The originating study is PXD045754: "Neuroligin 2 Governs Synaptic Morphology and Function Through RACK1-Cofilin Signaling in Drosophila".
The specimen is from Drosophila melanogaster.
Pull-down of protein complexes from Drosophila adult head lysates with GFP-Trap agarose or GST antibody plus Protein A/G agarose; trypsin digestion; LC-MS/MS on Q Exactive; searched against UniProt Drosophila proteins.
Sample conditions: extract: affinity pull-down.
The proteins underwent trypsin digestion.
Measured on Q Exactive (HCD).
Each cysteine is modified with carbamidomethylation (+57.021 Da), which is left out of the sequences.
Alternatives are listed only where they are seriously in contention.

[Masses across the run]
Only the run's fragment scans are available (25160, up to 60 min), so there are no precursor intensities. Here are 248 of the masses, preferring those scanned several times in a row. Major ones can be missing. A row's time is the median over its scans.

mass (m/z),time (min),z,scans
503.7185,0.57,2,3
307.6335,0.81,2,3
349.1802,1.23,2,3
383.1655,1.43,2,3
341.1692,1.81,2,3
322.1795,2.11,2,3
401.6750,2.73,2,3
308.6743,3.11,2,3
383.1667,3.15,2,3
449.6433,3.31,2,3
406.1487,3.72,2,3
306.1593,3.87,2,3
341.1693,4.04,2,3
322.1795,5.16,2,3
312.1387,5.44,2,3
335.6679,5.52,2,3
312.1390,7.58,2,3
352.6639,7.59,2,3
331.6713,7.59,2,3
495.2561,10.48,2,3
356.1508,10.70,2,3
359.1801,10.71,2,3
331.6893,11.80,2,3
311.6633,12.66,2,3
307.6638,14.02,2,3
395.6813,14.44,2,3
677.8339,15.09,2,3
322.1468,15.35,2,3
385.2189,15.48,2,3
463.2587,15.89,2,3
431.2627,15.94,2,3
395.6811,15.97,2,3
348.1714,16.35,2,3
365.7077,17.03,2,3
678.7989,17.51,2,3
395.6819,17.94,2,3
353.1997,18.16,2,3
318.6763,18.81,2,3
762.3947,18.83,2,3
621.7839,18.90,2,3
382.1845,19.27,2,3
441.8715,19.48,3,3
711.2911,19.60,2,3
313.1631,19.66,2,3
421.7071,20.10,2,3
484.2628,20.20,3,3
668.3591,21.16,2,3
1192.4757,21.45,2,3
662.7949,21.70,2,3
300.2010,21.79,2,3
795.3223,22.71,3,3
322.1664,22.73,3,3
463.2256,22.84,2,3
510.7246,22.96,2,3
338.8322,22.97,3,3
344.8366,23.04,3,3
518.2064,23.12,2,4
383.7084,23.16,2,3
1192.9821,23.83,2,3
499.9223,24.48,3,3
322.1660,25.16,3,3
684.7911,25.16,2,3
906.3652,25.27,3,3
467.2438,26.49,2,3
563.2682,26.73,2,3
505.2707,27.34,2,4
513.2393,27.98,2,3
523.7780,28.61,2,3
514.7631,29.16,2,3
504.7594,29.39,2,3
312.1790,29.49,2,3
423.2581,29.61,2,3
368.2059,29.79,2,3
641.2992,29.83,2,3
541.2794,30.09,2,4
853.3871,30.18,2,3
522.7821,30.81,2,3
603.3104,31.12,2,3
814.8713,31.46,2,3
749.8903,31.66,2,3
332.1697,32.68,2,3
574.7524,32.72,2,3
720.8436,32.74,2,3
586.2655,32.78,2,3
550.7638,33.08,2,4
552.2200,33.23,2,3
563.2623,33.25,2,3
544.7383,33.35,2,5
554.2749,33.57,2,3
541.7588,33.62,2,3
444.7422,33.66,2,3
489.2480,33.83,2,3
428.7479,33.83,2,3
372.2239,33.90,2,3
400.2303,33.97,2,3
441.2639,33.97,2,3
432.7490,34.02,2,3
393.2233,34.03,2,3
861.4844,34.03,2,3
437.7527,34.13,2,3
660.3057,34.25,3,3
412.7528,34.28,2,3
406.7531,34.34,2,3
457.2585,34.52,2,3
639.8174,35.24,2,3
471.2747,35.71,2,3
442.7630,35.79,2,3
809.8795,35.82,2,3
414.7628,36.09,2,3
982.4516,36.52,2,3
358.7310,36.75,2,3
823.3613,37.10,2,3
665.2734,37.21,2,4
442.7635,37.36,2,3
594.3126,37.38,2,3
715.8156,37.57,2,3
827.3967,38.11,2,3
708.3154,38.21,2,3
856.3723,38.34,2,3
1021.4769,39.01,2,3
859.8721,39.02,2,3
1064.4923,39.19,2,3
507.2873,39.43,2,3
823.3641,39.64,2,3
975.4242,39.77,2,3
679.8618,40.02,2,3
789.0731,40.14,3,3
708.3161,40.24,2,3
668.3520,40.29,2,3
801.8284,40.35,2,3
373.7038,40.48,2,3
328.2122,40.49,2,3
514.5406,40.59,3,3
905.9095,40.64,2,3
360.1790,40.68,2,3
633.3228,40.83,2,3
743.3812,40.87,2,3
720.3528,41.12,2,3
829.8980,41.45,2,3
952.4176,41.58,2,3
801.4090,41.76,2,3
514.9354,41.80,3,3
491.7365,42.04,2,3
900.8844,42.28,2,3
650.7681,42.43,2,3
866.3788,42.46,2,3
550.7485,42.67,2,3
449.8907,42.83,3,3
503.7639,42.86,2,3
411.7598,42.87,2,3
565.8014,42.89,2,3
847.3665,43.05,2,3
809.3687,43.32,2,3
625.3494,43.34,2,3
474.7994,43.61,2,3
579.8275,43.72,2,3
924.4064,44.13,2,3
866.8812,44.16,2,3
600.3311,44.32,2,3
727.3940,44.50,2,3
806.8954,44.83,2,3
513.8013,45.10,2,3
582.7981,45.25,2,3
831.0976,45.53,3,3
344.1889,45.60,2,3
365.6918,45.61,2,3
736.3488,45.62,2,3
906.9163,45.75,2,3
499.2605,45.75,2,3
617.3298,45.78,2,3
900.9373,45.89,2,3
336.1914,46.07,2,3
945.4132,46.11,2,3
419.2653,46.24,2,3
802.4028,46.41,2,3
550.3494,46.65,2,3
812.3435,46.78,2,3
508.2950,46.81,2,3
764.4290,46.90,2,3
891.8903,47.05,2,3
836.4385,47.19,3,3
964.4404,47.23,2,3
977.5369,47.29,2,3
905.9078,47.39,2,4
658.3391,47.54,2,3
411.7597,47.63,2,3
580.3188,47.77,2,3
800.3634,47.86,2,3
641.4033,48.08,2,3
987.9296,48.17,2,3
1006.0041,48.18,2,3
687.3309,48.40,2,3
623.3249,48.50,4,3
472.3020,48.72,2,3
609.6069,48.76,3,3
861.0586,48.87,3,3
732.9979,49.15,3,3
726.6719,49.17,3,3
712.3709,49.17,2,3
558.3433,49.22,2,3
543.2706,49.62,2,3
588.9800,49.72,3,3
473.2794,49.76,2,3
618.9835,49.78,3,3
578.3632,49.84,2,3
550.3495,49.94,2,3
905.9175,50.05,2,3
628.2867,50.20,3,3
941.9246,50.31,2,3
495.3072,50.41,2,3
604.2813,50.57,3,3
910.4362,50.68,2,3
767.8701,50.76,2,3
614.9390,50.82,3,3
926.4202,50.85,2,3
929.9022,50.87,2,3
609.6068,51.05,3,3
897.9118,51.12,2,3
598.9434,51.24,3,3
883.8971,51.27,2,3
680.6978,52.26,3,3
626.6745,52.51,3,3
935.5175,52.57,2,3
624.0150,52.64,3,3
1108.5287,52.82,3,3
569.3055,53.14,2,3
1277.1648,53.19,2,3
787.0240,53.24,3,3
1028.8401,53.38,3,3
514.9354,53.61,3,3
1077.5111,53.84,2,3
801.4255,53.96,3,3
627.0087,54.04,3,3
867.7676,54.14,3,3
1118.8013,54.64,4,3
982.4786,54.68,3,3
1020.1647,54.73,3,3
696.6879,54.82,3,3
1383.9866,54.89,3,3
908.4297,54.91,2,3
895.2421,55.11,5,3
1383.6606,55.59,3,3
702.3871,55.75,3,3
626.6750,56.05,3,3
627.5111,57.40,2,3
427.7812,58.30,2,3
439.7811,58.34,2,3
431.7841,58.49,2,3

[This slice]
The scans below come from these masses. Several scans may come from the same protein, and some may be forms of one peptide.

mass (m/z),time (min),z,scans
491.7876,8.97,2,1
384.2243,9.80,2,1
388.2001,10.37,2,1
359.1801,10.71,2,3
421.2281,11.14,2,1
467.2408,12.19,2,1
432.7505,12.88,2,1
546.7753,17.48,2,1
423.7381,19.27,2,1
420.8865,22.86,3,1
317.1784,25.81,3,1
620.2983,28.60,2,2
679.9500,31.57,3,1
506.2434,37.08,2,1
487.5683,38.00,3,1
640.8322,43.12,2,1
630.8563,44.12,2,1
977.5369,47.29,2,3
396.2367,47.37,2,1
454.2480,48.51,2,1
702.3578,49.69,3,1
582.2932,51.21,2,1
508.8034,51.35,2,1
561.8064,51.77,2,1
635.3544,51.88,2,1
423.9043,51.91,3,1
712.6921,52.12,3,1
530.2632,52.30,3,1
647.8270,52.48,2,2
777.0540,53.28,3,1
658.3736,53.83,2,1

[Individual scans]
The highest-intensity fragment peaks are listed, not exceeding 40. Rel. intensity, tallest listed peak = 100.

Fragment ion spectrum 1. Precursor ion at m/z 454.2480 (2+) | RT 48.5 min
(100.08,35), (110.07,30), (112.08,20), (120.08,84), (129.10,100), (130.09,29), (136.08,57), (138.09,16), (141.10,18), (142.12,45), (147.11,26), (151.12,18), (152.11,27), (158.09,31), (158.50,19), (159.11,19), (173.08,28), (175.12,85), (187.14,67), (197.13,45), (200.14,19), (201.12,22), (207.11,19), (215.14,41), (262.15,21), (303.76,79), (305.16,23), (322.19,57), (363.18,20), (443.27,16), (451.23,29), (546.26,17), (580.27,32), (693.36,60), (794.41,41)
Call: LTLEEFR - confident, 99%
Fragment annotation:
m/z 120.08: imm(F)
m/z 158.09: y1-NH3
m/z 175.12: y1
m/z 187.14: a2
m/z 197.13: b2-H2O
m/z 215.14: b2
m/z 305.16: y2-NH3
m/z 322.19: y2
m/z 451.23: y3
m/z 580.27: y4
m/z 693.36: y5
m/z 794.41: y6

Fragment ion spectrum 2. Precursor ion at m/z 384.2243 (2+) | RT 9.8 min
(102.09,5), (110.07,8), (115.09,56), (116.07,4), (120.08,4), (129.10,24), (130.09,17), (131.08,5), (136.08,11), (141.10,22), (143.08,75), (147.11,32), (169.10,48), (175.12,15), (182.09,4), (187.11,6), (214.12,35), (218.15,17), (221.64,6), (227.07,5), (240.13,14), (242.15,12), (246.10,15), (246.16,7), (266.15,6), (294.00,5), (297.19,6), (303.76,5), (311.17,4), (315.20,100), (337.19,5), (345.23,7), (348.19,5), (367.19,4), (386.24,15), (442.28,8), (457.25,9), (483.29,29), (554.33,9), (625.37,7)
Call: AAAAPAPAK - confident, 99%
Fragment annotation:
m/z 115.09: a2
m/z 129.10: y1-H2O
m/z 130.09: y1-NH3
m/z 141.10: internal AP-CO
m/z 143.08: b2
m/z 147.11: y1
m/z 169.10: internal AP
m/z 214.12: b3
m/z 218.15: y2
m/z 240.13: internal AAP
m/z 242.15: y5++
m/z 266.15: internal PAP
m/z 297.19: y3-H2O
m/z 311.17: internal AAAP
m/z 315.20: y3
m/z 337.19: internal APAP
m/z 386.24: y4
m/z 483.29: y5
m/z 554.33: y6
m/z 625.37: y7

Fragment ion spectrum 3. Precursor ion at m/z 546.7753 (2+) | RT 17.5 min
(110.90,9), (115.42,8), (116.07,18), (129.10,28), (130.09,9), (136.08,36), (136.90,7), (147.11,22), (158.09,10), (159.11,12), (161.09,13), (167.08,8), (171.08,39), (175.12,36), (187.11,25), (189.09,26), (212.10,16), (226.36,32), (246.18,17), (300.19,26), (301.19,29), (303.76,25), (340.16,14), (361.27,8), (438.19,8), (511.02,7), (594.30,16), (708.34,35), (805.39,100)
Call: STVPNQYQR - confident, 99%
Fragment annotation:
m/z 136.08: imm(Y)
m/z 158.09: y1-NH3
m/z 161.09: a2
m/z 171.08: b2-H2O
m/z 175.12: y1
m/z 189.09: b2
m/z 212.10: internal PN
m/z 340.16: internal PNQ
m/z 594.30: y4
m/z 708.34: y5
m/z 805.39: y6

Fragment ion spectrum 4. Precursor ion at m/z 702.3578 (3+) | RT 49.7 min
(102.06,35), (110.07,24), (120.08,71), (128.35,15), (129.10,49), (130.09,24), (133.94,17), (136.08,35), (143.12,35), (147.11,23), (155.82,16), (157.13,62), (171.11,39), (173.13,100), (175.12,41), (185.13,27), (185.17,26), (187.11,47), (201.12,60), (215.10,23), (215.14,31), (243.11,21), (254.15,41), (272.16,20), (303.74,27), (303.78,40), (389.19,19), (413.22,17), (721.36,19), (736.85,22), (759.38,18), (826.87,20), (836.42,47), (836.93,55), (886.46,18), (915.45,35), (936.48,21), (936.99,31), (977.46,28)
Call: unknown

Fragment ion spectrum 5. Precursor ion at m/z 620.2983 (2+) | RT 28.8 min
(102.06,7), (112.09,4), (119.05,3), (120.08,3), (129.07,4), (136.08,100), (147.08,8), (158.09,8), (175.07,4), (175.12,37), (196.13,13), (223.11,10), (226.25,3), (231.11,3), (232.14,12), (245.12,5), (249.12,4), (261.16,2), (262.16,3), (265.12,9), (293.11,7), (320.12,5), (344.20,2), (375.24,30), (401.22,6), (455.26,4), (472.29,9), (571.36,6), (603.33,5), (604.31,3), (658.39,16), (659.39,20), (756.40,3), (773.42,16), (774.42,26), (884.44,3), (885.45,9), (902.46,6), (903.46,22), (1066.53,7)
Call: no peptide assigned

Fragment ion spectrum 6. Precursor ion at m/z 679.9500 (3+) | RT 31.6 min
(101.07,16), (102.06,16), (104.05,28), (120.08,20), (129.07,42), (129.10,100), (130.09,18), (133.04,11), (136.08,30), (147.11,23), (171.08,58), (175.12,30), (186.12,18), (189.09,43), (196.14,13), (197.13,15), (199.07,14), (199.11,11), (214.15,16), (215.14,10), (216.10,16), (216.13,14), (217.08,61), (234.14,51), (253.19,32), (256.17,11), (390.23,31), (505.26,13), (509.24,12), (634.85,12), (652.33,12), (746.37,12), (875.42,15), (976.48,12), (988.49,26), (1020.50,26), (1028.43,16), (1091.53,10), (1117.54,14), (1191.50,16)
Call: TDTNDDGKYSCEFDGVSK - probable, 90%
Fragment annotation:
m/z 102.06: imm(E)
m/z 120.08: imm(F)
m/z 129.10: y1-H2O
m/z 130.09: y1-NH3
m/z 133.04: imm(C(cam))
m/z 136.08: imm(Y)
m/z 147.11: y1
m/z 189.09: a2
m/z 199.07: b2-H2O
m/z 216.13: y2-H2O
m/z 217.08: b2
m/z 234.14: y2
m/z 390.23: y4
m/z 505.26: y5
m/z 652.33: y6
m/z 1028.43: y9
m/z 1191.50: y10

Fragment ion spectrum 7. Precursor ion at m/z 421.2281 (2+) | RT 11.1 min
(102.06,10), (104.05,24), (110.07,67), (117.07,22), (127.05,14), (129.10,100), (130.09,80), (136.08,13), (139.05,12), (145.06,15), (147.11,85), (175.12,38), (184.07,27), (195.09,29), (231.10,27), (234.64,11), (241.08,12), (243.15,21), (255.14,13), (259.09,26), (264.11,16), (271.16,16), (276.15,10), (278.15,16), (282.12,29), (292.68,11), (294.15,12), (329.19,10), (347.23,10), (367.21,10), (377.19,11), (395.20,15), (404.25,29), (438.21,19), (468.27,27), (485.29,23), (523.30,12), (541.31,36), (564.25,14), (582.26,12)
Call: GSGVHGSIK - confident, 99%
Fragment annotation:
m/z 110.07: imm(H)
m/z 117.07: a2
m/z 127.05: b2-H2O
m/z 129.10: y1-H2O
m/z 130.09: y1-NH3
m/z 145.06: b2
m/z 147.11: y1
m/z 184.07: b3-H2O
m/z 195.09: internal HG
m/z 264.11: internal HGS-H2O
m/z 271.16: y5++
m/z 282.12: internal HGS
m/z 294.15: internal GVH
m/z 347.23: y3
m/z 395.20: internal HGSI
m/z 404.25: y4
m/z 438.21: b5
m/z 523.30: y5-H2O
m/z 541.31: y5
m/z 564.25: b7-H2O
m/z 582.26: b7

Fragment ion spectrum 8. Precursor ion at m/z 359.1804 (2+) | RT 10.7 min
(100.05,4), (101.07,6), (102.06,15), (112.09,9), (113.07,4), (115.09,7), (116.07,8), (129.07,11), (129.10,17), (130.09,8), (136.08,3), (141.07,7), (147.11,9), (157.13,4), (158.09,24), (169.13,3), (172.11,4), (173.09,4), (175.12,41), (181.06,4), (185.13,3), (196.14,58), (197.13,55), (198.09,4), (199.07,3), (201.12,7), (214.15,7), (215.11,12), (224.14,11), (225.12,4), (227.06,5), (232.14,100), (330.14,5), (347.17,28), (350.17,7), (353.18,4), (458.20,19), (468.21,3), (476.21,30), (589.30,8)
Call: AIGEDGR - probable, 85%
Fragment annotation:
m/z 102.06: imm(E)
m/z 112.09: imm(R-NH3)
m/z 157.13: a2
m/z 158.09: y1-NH3
m/z 175.12: y1
m/z 185.13: b2
m/z 214.15: a3
m/z 215.11: y2-NH3
m/z 224.14: b3-H2O
m/z 232.14: y2
m/z 330.14: y3-NH3
m/z 347.17: y3
m/z 350.17: prec-H2O++
m/z 353.18: b4-H2O
m/z 458.20: y4-H2O
m/z 468.21: b5-H2O
m/z 476.21: y4

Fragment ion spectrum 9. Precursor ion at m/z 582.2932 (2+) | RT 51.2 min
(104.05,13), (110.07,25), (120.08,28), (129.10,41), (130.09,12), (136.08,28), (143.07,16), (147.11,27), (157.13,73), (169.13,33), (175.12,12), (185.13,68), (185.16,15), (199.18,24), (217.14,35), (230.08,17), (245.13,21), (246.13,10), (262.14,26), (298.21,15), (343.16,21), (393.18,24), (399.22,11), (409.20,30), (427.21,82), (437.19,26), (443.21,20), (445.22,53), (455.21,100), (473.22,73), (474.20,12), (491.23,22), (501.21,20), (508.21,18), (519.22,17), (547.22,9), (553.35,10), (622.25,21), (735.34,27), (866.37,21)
Call: LALMLNDMDK - confident, 99%
Fragment annotation:
m/z 104.05: imm(M)
m/z 129.10: y1-H2O
m/z 130.09: y1-NH3
m/z 147.11: y1
m/z 157.13: a2
m/z 185.13: b2
m/z 262.14: y2
m/z 298.21: b3
m/z 343.16: internal LND
m/z 393.18: y3
m/z 474.20: internal MLND
m/z 508.21: y4
m/z 622.25: y5
m/z 735.34: y6
m/z 866.37: y7

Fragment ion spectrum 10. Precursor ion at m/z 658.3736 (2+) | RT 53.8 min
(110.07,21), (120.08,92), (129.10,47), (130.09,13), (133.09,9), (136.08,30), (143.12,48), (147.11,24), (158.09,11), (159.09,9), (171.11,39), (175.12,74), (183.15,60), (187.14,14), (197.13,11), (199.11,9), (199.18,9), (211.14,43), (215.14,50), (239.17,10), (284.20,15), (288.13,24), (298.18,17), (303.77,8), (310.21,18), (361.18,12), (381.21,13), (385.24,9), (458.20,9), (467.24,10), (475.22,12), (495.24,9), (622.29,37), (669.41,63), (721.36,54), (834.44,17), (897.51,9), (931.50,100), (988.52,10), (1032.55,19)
Call: GLITPIVFNADR - confident, 99%
Fragment annotation:
m/z 120.08: imm(F)
m/z 143.12: a2
m/z 158.09: y1-NH3
m/z 171.11: b2
m/z 175.12: y1
m/z 183.15: internal PI-CO
m/z 187.14: internal IT-CO
m/z 197.13: internal IT-H2O
m/z 199.11: internal TP
m/z 211.14: internal PI
m/z 215.14: internal IT
m/z 284.20: b3
m/z 310.21: internal PIV
m/z 361.18: y3
m/z 385.24: b4
m/z 458.20: y4-NH3
m/z 475.22: y4
m/z 622.29: y5
m/z 721.36: y6
m/z 834.44: y7
m/z 931.50: y8
m/z 1032.55: y9

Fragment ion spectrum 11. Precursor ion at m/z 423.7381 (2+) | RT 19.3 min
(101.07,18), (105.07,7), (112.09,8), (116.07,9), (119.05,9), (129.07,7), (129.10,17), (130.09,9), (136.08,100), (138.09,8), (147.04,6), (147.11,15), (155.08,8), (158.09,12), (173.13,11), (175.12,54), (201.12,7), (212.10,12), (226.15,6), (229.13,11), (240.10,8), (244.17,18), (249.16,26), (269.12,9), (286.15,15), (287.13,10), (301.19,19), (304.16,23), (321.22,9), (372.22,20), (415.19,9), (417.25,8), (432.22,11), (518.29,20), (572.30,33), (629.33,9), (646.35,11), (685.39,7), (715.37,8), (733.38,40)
Call: ISQTLER - confident, 99%
Fragment annotation:
m/z 101.07: imm(Q)
m/z 112.09: imm(R-NH3)
m/z 158.09: y1-NH3
m/z 173.13: a2
m/z 175.12: y1
m/z 201.12: b2
m/z 286.15: y2-H2O
m/z 287.13: y2-NH3
m/z 301.19: a3
m/z 304.16: y2
m/z 417.25: y3
m/z 518.29: y4
m/z 629.33: y5-NH3
m/z 646.35: y5
m/z 715.37: y6-H2O
m/z 733.38: y6

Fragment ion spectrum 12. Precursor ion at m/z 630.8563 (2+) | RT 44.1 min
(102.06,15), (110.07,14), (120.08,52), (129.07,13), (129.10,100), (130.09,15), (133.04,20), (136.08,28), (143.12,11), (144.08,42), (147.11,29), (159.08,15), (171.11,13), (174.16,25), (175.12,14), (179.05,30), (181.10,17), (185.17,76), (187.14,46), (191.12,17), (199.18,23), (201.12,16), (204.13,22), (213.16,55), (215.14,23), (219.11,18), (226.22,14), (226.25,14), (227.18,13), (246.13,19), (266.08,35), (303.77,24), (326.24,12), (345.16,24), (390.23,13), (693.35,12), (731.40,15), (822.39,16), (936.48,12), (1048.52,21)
Call: LVILETSDSVGK - confident, 99%
Fragment annotation:
m/z 102.06: imm(E)
m/z 129.10: y1-H2O
m/z 130.09: y1-NH3
m/z 147.11: y1
m/z 185.17: a2
m/z 204.13: y2
m/z 213.16: b2
m/z 326.24: b3
m/z 390.23: y4
m/z 693.35: y7
m/z 822.39: y8

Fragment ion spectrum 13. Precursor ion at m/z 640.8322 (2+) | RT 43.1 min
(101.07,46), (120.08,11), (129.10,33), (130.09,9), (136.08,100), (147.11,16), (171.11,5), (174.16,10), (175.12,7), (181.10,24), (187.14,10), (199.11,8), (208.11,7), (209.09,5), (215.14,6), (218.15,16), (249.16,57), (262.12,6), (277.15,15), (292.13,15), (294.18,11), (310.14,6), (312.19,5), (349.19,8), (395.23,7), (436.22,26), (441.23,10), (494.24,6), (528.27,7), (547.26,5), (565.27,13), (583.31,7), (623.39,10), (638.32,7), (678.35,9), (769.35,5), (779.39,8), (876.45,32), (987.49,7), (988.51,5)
Call: LYQPTLESMAK - confident, 99%
Fragment annotation:
m/z 101.07: imm(Q)
m/z 129.10: y1-H2O
m/z 130.09: y1-NH3
m/z 136.08: imm(Y)
m/z 147.11: y1
m/z 171.11: internal PT-CO
m/z 181.10: internal PT-H2O
m/z 187.14: internal TL-CO
m/z 199.11: internal PT
m/z 215.14: internal TL
m/z 218.15: y2
m/z 249.16: a2
m/z 277.15: b2
m/z 292.13: internal YQ
m/z 294.18: internal PTL-H2O
m/z 312.19: internal PTL
m/z 349.19: y3
m/z 436.22: y4
m/z 441.23: internal PTLE
m/z 494.24: y9-NH3++
m/z 528.27: internal PTLES
m/z 547.26: y5-H2O
m/z 565.27: y5
m/z 678.35: y6
m/z 779.39: y7
m/z 876.45: y8
m/z 987.49: y9-NH3

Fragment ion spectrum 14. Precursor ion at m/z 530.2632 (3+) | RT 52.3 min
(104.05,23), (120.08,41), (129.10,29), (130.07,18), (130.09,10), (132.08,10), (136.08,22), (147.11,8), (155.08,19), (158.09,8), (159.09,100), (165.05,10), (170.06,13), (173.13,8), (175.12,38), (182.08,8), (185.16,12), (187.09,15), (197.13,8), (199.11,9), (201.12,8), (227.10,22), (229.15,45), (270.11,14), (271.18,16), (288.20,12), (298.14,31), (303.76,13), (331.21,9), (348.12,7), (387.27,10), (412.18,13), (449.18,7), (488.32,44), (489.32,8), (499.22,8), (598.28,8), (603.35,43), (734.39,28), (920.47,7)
Call: VPEANSAWMDTVIR - confident, 99%
Fragment annotation:
m/z 104.05: imm(M)
m/z 158.09: y1-NH3
m/z 159.09: imm(W)
m/z 173.13: internal TV-CO
m/z 175.12: y1
m/z 197.13: b2
m/z 199.11: internal PE-CO
m/z 201.12: internal TV
m/z 227.10: internal PE
m/z 271.18: y2-NH3
m/z 288.20: y2
m/z 298.14: internal PEA
m/z 348.12: internal MDT
m/z 387.27: y3
m/z 412.18: internal PEAN
m/z 488.32: y4
m/z 499.22: internal PEANS
m/z 598.28: b6
m/z 603.35: y5
m/z 734.39: y6
m/z 920.47: y7

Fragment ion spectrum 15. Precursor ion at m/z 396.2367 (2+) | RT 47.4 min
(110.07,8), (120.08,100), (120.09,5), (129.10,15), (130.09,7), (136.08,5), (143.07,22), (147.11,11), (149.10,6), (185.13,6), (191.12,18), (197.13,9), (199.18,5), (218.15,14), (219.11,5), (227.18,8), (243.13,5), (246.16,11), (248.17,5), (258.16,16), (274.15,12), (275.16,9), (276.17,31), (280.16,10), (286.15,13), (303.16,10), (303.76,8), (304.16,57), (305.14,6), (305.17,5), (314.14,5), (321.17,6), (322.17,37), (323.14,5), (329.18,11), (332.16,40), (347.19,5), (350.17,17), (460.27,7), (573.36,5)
Call: FALLEAK - confident, 98%
Fragment annotation:
m/z 120.08: imm(F)
m/z 129.10: y1-H2O
m/z 130.09: y1-NH3
m/z 147.11: y1
m/z 191.12: a2
m/z 218.15: y2
m/z 219.11: b2
m/z 329.18: y3-H2O
m/z 347.19: y3
m/z 460.27: y4
m/z 573.36: y5

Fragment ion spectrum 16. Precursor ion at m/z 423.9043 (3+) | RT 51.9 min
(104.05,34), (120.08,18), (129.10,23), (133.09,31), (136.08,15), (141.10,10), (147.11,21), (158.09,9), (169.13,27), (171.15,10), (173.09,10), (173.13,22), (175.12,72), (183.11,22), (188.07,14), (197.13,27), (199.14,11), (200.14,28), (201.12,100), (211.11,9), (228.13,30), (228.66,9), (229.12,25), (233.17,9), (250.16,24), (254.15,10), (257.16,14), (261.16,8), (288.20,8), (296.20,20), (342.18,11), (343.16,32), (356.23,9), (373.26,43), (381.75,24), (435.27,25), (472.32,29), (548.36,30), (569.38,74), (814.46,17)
Call: DLNLNMPVVVR - confident, 99%
Fragment annotation:
m/z 104.05: imm(M)
m/z 158.09: y1-NH3
m/z 169.13: internal PV-CO
m/z 171.15: internal VV-CO
m/z 175.12: y1
m/z 197.13: internal PV
m/z 199.14: internal VV
m/z 200.14: internal LN-CO
m/z 201.12: a2
m/z 211.11: b2-H2O
m/z 228.13: internal LN
m/z 229.12: b2
m/z 257.16: y2-NH3
m/z 296.20: internal PVV
m/z 342.18: internal NLN
m/z 343.16: b3
m/z 356.23: y3-NH3
m/z 373.26: y3
m/z 472.32: y4
m/z 569.38: y5
m/z 814.46: y7

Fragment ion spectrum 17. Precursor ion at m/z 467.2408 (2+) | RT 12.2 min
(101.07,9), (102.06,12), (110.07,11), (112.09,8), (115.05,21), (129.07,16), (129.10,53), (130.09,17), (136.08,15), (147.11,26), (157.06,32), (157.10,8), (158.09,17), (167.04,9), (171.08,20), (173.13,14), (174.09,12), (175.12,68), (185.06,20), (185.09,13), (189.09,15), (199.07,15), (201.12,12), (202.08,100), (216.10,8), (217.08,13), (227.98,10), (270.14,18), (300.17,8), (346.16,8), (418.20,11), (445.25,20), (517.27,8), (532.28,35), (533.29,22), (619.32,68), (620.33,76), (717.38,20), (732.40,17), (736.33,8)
Call: SNISSGAAAR - confident, 99%
Fragment annotation:
m/z 101.07: internal GA-CO
m/z 112.09: imm(R-NH3)
m/z 129.07: internal GA
m/z 158.09: y1-NH3
m/z 173.13: internal IS-CO
m/z 174.09: a2
m/z 175.12: y1
m/z 185.06: b2-NH3
m/z 201.12: internal IS
m/z 202.08: b2
m/z 216.10: internal SGA
m/z 300.17: y3-NH3
m/z 445.25: y5
m/z 532.28: y6
m/z 619.32: y7
m/z 732.40: y8

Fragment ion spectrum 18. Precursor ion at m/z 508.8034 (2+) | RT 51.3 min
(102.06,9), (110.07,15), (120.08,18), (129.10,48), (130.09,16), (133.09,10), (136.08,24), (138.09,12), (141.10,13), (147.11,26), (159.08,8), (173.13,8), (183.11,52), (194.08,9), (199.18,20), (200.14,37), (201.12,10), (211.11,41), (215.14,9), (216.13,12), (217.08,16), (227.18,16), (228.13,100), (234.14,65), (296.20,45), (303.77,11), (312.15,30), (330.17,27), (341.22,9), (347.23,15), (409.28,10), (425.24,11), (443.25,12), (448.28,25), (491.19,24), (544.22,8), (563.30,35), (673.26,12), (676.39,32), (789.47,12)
Call: LNIIDTLSK - confident, 99%
Fragment annotation:
m/z 129.10: y1-H2O
m/z 130.09: y1-NH3
m/z 147.11: y1
m/z 173.13: internal LS-CO
m/z 183.11: internal LS-H2O
m/z 199.18: internal II-CO
m/z 200.14: a2
m/z 201.12: internal LS
m/z 211.11: b2-NH3
m/z 215.14: internal TL
m/z 216.13: y2-H2O
m/z 217.08: internal DT
m/z 227.18: internal II
m/z 228.13: b2
m/z 234.14: y2
m/z 312.15: internal IDT-H2O
m/z 330.17: internal IDT
m/z 341.22: b3
m/z 347.23: y3
m/z 443.25: y8-H2O++
m/z 448.28: y4
m/z 563.30: y5
m/z 676.39: y6
m/z 789.47: y7

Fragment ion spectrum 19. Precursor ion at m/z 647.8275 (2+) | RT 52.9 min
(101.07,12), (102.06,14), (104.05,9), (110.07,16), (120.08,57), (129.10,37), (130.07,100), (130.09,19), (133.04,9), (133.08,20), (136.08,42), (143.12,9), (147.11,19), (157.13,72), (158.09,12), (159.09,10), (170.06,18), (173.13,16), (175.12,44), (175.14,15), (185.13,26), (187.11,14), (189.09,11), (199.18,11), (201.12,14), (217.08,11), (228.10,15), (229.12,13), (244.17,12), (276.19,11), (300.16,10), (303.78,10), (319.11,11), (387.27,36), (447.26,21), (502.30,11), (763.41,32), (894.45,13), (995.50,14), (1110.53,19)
Call: ALDTMNFDLVR - confident, 99%
Fragment annotation:
m/z 104.05: imm(M)
m/z 120.08: imm(F)
m/z 157.13: a2
m/z 158.09: y1-NH3
m/z 175.12: y1
m/z 185.13: b2
m/z 189.09: internal DT-CO
m/z 201.12: internal LD-CO
m/z 217.08: internal DT
m/z 229.12: internal LD
m/z 300.16: b3
m/z 387.27: y3
m/z 502.30: y4
m/z 763.41: y6
m/z 894.45: y7
m/z 995.50: y8
m/z 1110.53: y9

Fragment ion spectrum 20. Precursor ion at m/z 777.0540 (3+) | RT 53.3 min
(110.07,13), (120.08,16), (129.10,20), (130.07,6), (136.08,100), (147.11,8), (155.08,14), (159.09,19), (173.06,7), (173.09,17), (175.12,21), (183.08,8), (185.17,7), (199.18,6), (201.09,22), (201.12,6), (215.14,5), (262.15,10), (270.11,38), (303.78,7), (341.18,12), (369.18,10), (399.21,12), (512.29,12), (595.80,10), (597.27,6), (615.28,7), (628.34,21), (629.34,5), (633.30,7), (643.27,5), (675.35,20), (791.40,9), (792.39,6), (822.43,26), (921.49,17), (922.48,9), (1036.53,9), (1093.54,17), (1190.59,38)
Call: KDLYANSVLSGGTTMYPGIADR - possible, 60%
Fragment annotation:
m/z 136.08: imm(Y)
m/z 175.12: y1
m/z 628.34: y6
m/z 791.40: y7
m/z 792.39: b7

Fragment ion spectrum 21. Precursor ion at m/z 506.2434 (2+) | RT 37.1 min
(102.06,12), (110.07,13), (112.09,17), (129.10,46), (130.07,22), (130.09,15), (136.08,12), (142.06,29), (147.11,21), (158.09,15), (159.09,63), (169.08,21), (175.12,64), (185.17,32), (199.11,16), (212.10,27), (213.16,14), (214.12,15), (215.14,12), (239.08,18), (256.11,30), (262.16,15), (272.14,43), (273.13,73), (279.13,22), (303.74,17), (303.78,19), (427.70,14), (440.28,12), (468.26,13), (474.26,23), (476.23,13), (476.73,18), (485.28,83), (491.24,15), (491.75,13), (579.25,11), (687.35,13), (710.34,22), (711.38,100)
Call: unassigned

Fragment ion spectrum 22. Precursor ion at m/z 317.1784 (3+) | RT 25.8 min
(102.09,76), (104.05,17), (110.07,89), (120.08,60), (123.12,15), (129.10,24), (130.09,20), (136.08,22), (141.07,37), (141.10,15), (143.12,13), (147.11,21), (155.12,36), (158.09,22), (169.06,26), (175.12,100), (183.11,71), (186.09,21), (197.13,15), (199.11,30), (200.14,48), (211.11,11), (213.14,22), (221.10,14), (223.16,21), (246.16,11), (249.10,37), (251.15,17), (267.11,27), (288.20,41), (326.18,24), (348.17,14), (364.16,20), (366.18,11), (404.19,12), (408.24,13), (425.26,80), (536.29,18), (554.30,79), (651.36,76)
Call: ANLPEHIR - confident, 99%
Fragment annotation:
m/z 110.07: imm(H)
m/z 158.09: a2
m/z 169.06: b2-NH3
m/z 175.12: y1
m/z 186.09: b2
m/z 213.14: y3++
m/z 223.16: internal HI-CO
m/z 249.10: internal EH-H2O
m/z 251.15: internal HI
m/z 267.11: internal EH
m/z 288.20: y2
m/z 326.18: y5++
m/z 364.16: internal PEH
m/z 408.24: y3-NH3
m/z 425.26: y3
m/z 536.29: y4-H2O
m/z 554.30: y4
m/z 651.36: y5

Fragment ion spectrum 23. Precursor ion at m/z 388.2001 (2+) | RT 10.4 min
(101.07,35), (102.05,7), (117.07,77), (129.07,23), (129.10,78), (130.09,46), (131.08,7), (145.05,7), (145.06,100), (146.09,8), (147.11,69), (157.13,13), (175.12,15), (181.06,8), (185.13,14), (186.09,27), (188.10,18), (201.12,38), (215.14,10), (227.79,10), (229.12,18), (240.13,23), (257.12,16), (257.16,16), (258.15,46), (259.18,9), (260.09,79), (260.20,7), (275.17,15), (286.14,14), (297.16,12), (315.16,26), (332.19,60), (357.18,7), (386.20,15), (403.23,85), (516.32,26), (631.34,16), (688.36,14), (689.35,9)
Call: SGDLAGQK - confident, 99%
Fragment annotation:
m/z 101.07: imm(Q)
m/z 117.07: a2
m/z 129.07: internal AG
m/z 129.10: y1-H2O
m/z 130.09: y1-NH3
m/z 145.06: b2
m/z 147.11: y1
m/z 157.13: internal LA-CO
m/z 185.13: internal LA
m/z 186.09: internal GQ
m/z 201.12: internal DL-CO
m/z 229.12: internal DL
m/z 257.12: internal AGQ
m/z 257.16: y2-H2O
m/z 258.15: y2-NH3
m/z 260.09: b3
m/z 275.17: y2
m/z 286.14: internal GDL
m/z 315.16: y3-NH3
m/z 332.19: y3
m/z 357.18: internal GDLA
m/z 386.20: y4-NH3
m/z 403.23: y4
m/z 516.32: y5
m/z 631.34: y6
m/z 688.36: y7

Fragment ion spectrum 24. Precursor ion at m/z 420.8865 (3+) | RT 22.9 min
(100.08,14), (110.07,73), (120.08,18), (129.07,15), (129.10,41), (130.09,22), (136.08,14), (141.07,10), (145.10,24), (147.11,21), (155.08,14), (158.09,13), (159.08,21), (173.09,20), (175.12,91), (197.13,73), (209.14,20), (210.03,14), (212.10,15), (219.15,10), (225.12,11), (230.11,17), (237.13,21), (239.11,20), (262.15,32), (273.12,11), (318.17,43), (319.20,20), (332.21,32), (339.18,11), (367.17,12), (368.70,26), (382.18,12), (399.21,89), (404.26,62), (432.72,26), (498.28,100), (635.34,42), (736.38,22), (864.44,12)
Call: (-17.03)-QLATGATHVHSR - confident, 99%
Fragment annotation:
m/z 110.07: imm(H)
m/z 129.07: internal GA
m/z 141.07: internal TG-H2O
m/z 145.10: internal AT-CO
m/z 155.08: internal AT-H2O
m/z 158.09: y1-NH3
m/z 159.08: internal TG
m/z 173.09: internal AT
m/z 175.12: y1
m/z 197.13: a2
m/z 209.14: internal HV-CO
m/z 212.10: internal ATG-H2O
m/z 225.12: b2
m/z 230.11: internal ATG
m/z 237.13: internal HV
m/z 239.11: internal TH
m/z 262.15: y2
m/z 318.17: y5++
m/z 367.17: internal GATH
m/z 368.70: y6++
m/z 399.21: y3
m/z 432.72: y8++
m/z 498.28: y4
m/z 635.34: y5
m/z 736.38: y6
m/z 864.44: y8

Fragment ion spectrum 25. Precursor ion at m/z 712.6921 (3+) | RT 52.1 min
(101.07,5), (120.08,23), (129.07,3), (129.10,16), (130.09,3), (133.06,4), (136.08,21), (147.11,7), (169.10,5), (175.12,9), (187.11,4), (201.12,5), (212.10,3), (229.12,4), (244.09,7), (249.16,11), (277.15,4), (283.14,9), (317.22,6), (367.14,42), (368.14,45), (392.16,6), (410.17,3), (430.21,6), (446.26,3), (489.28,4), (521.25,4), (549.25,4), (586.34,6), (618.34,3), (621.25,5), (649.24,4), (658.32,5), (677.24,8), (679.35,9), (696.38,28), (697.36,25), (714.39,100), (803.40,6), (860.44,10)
Call: LYGGEPANFLDVGGGATAEAVK - probable, 90%
Fragment annotation:
m/z 120.08: imm(F)
m/z 129.10: y1-H2O
m/z 130.09: y1-NH3
m/z 136.08: imm(Y)
m/z 147.11: y1
m/z 249.16: a2
m/z 277.15: b2
m/z 317.22: y3
m/z 446.26: y4
m/z 860.44: y10

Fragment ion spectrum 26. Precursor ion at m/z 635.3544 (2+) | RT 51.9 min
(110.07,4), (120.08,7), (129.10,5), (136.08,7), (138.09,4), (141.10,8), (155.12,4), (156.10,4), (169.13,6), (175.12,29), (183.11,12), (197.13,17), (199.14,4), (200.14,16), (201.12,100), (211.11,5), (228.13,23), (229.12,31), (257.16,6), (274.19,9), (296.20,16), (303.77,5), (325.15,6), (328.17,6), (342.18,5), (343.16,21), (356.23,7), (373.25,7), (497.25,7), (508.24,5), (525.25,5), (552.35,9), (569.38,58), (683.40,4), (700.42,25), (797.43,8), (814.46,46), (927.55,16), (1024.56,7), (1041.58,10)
Same neutral mass as scan 16, at another charge and at about the same time. Shared peaks include that scan's b2, b3, y1, y3, y5 and y7.
Call: DLNLNMPVVVR - confident, 99%
Fragment annotation:
m/z 169.13: internal PV-CO
m/z 175.12: y1
m/z 197.13: internal PV
m/z 199.14: internal VV
m/z 200.14: internal LN-CO
m/z 201.12: a2
m/z 211.11: b2-H2O
m/z 228.13: internal LN
m/z 229.12: b2
m/z 257.16: y2-NH3
m/z 274.19: y2
m/z 296.20: internal PVV
m/z 325.15: b3-H2O
m/z 328.17: internal MPV
m/z 342.18: internal NLN
m/z 343.16: b3
m/z 356.23: y3-NH3
m/z 373.25: y3
m/z 552.35: y5-NH3
m/z 569.38: y5
m/z 683.40: y6-NH3
m/z 700.42: y6
m/z 797.43: y7-NH3
m/z 814.46: y7
m/z 927.55: y8
m/z 1024.56: y9-NH3
m/z 1041.58: y9

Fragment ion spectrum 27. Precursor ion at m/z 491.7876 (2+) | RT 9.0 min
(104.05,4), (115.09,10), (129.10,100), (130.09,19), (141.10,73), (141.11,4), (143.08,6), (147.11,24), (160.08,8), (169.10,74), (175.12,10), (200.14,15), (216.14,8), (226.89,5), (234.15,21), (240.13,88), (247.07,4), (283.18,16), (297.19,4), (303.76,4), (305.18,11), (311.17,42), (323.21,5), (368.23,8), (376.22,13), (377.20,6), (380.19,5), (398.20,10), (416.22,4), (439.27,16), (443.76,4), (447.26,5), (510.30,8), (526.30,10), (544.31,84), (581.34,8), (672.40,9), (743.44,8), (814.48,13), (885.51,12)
Call: PAAAKPAAASK - confident, 99%
Fragment annotation:
m/z 115.09: internal AA-CO
m/z 129.10: y1-H2O
m/z 130.09: y1-NH3
m/z 141.10: a2
m/z 143.08: internal AA
m/z 147.11: y1
m/z 169.10: b2
m/z 200.14: internal AK
m/z 216.14: y2-H2O
m/z 234.15: y2
m/z 240.13: b3
m/z 283.18: a4
m/z 297.19: internal AKP
m/z 305.18: y3
m/z 311.17: b4
m/z 368.23: internal AAKP
m/z 376.22: y4
m/z 398.20: internal PAAAS
m/z 439.27: b5
m/z 447.26: y5
m/z 526.30: y6-H2O
m/z 544.31: y6
m/z 672.40: y7
m/z 743.44: y8
m/z 814.48: y9
m/z 885.51: y10

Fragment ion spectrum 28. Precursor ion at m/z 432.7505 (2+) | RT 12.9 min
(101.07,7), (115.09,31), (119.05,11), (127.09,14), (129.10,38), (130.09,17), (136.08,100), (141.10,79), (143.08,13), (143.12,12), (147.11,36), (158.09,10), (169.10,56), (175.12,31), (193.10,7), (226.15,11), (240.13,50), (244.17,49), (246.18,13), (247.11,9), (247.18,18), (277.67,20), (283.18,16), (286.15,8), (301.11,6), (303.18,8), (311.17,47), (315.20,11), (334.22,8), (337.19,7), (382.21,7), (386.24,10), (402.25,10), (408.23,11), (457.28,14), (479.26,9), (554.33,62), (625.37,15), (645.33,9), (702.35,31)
Call: AAPAPAAAPK - confident, 99%
Fragment annotation:
m/z 115.09: a2
m/z 129.10: y1-H2O
m/z 130.09: y1-NH3
m/z 141.10: internal AP-CO
m/z 143.08: b2
m/z 147.11: y1
m/z 169.10: internal AP
m/z 226.15: y2-H2O
m/z 240.13: b3
m/z 244.17: y2
m/z 277.67: y6++
m/z 283.18: a4
m/z 311.17: b4
m/z 315.20: y3
m/z 337.19: internal APAP
m/z 386.24: y4
m/z 408.23: b5
m/z 457.28: y5
m/z 479.26: b6
m/z 554.33: y6
m/z 625.37: y7

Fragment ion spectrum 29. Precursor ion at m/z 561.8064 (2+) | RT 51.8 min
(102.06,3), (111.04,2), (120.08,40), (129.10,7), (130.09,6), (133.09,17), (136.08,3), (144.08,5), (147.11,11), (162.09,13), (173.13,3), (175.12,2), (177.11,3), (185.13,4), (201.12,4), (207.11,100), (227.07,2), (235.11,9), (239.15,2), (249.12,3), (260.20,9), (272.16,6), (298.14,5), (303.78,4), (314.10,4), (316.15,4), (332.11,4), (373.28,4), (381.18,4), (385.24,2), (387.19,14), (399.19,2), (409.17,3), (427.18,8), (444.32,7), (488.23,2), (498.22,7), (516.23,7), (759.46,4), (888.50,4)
Call: SFEDSIALIK - confident, 99%
Fragment annotation:
m/z 102.06: imm(E)
m/z 120.08: imm(F)
m/z 129.10: y1-H2O
m/z 130.09: y1-NH3
m/z 147.11: y1
m/z 173.13: internal SI-CO
m/z 185.13: internal IA
m/z 201.12: internal SI
m/z 207.11: a2
m/z 235.11: b2
m/z 260.20: y2
m/z 272.16: internal SIA
m/z 298.14: internal DSI-H2O
m/z 314.10: internal EDS-H2O
m/z 316.15: internal DSI
m/z 332.11: internal EDS
m/z 373.28: y3
m/z 385.24: internal SIAL
m/z 387.19: internal DSIA
m/z 444.32: y4
m/z 759.46: y7
m/z 888.50: y8

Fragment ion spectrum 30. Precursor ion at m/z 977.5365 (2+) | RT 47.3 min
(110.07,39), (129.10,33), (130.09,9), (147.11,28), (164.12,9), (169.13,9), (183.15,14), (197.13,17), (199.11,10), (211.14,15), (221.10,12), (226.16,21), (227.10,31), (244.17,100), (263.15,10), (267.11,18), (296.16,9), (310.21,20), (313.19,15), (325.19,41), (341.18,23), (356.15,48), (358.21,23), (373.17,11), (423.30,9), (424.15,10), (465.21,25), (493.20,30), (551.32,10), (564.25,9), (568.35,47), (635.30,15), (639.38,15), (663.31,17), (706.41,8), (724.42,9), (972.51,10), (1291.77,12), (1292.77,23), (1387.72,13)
Call: VAPEEHPVLLTEAPLNPK - probable, 90%
Fragment annotation:
m/z 110.07: imm(H)
m/z 129.10: y1-H2O
m/z 130.09: y1-NH3
m/z 147.11: y1
m/z 169.13: internal PV-CO
m/z 183.15: internal PL-CO
m/z 197.13: internal PV
m/z 199.11: internal PE-CO
m/z 211.14: internal PL
m/z 226.16: y2-H2O
m/z 227.10: internal PE
m/z 244.17: y2
m/z 267.11: internal EH
m/z 310.21: internal PVL
m/z 325.19: internal PLN
m/z 341.18: y3-NH3
m/z 356.15: internal PEE
m/z 358.21: y3
m/z 423.30: internal PVLL
m/z 493.20: internal PEEH
m/z 551.32: y5-NH3
m/z 568.35: y5
m/z 639.38: y6
m/z 663.31: b6
m/z 972.51: b9
m/z 1291.77: y12

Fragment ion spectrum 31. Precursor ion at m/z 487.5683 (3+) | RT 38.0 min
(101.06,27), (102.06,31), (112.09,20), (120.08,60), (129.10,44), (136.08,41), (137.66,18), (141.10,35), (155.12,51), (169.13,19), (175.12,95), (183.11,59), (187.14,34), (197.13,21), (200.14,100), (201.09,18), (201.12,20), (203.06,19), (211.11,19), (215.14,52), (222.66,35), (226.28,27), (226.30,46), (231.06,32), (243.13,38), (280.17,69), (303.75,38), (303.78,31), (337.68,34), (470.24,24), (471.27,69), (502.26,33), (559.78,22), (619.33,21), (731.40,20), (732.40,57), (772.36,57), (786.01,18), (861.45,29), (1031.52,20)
Call: NLDDTIDDDRLR - likely, 80%
Fragment annotation:
m/z 112.09: imm(R-NH3)
m/z 175.12: y1
m/z 200.14: a2
m/z 211.11: b2-NH3
m/z 222.66: y3++
m/z 280.17: y4++
m/z 337.68: y5++
m/z 502.26: y8++
m/z 559.78: y9++
m/z 772.36: y6-NH3

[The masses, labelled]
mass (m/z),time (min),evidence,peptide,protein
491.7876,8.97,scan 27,PAAAKPAAASK,RpL22
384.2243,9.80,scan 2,AAAAPAPAK,RpL22
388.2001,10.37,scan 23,SGDLAGQK,Dlat
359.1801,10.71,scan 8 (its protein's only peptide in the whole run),AIGEDGR,Alkbh8 (rests on one peptide)
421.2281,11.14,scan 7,GSGVHGSIK,Dlat
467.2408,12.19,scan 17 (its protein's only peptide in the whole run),SNISSGAAAR,EndoB (rests on one peptide)
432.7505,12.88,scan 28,AAPAPAAAPK,Dlst
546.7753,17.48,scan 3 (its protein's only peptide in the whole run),STVPNQYQR,Zasp66 (rests on one peptide)
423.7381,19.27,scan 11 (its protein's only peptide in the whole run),ISQTLER,Gyg (rests on one peptide)
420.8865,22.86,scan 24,(-17.03)-QLATGATHVHSR,Fer2LCH
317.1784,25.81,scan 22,ANLPEHIR,Dlat
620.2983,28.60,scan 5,unassigned,-
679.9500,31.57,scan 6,TDTNDDGKYSCEFDGVSK,Bsg
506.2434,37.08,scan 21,unassigned,-
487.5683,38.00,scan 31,NLDDTIDDDRLR (uncertain),"pAbp, if the peptide is right"
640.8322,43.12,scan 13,LYQPTLESMAK,Rpn1
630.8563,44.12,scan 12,LVILETSDSVGK,Gnpda
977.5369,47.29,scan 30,VAPEEHPVLLTEAPLNPK,Act88F (or a close relative)
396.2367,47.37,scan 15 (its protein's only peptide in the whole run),FALLEAK,Cyp9f2 (rests on one peptide)
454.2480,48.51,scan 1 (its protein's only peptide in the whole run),LTLEEFR,Frq1 (or a close relative) (rests on one peptide)
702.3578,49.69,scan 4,unassigned,-
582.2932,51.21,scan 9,LALMLNDMDK,Rpn1
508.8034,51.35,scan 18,LNIIDTLSK,Rpn1
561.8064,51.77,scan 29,SFEDSIALIK,Fer2LCH
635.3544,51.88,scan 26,DLNLNMPVVVR,ScsbetaA
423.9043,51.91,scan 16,DLNLNMPVVVR,ScsbetaA
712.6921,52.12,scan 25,LYGGEPANFLDVGGGATAEAVK,ScsbetaA
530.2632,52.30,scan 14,VPEANSAWMDTVIR,Dlat
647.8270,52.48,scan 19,ALDTMNFDLVR,pAbp
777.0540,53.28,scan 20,KDLYANSVLSGGTTMYPGIADR (uncertain),"Act88F, if the peptide is right"
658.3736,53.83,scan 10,GLITPIVFNADR,Dlat

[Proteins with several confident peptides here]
- Scans 2 and 27: 2 peptides of Large ribosomal subunit protein eL22 (RpL22, P50887). These scans cover residues 77-87 and 105-113 of its 299 residues.
- Scans 7, 10, 14, 22 and 23: 5 peptides of dihydrolipoyllysine-residue acetyltransferase (Dlat, Q9VM14). These scans cover residues 75-82, 246-262, 355-368 and 384-395 of its 512 residues.
- Scans 9, 13 and 18: 3 peptides of 26S proteasome non-ATPase regulatory subunit 2 (Rpn1, Q9VW54). These scans cover residues 68-78, 264-273 and 715-723 of its 919 residues.
- Scans 16, 25 and 26: 2 peptides of Succinate--CoA ligase [ADP-forming] subunit beta, mitochondrial (ScsbetaA, Q95U38). These scans cover residues 323-344 and 383-393 of its 503 residues.
- Scans 24 and 29: 2 peptides of Ferritin light chain (Fer2LCH, Q9VA83). These scans cover residues 100-109 and 154-165 of its 227 residues.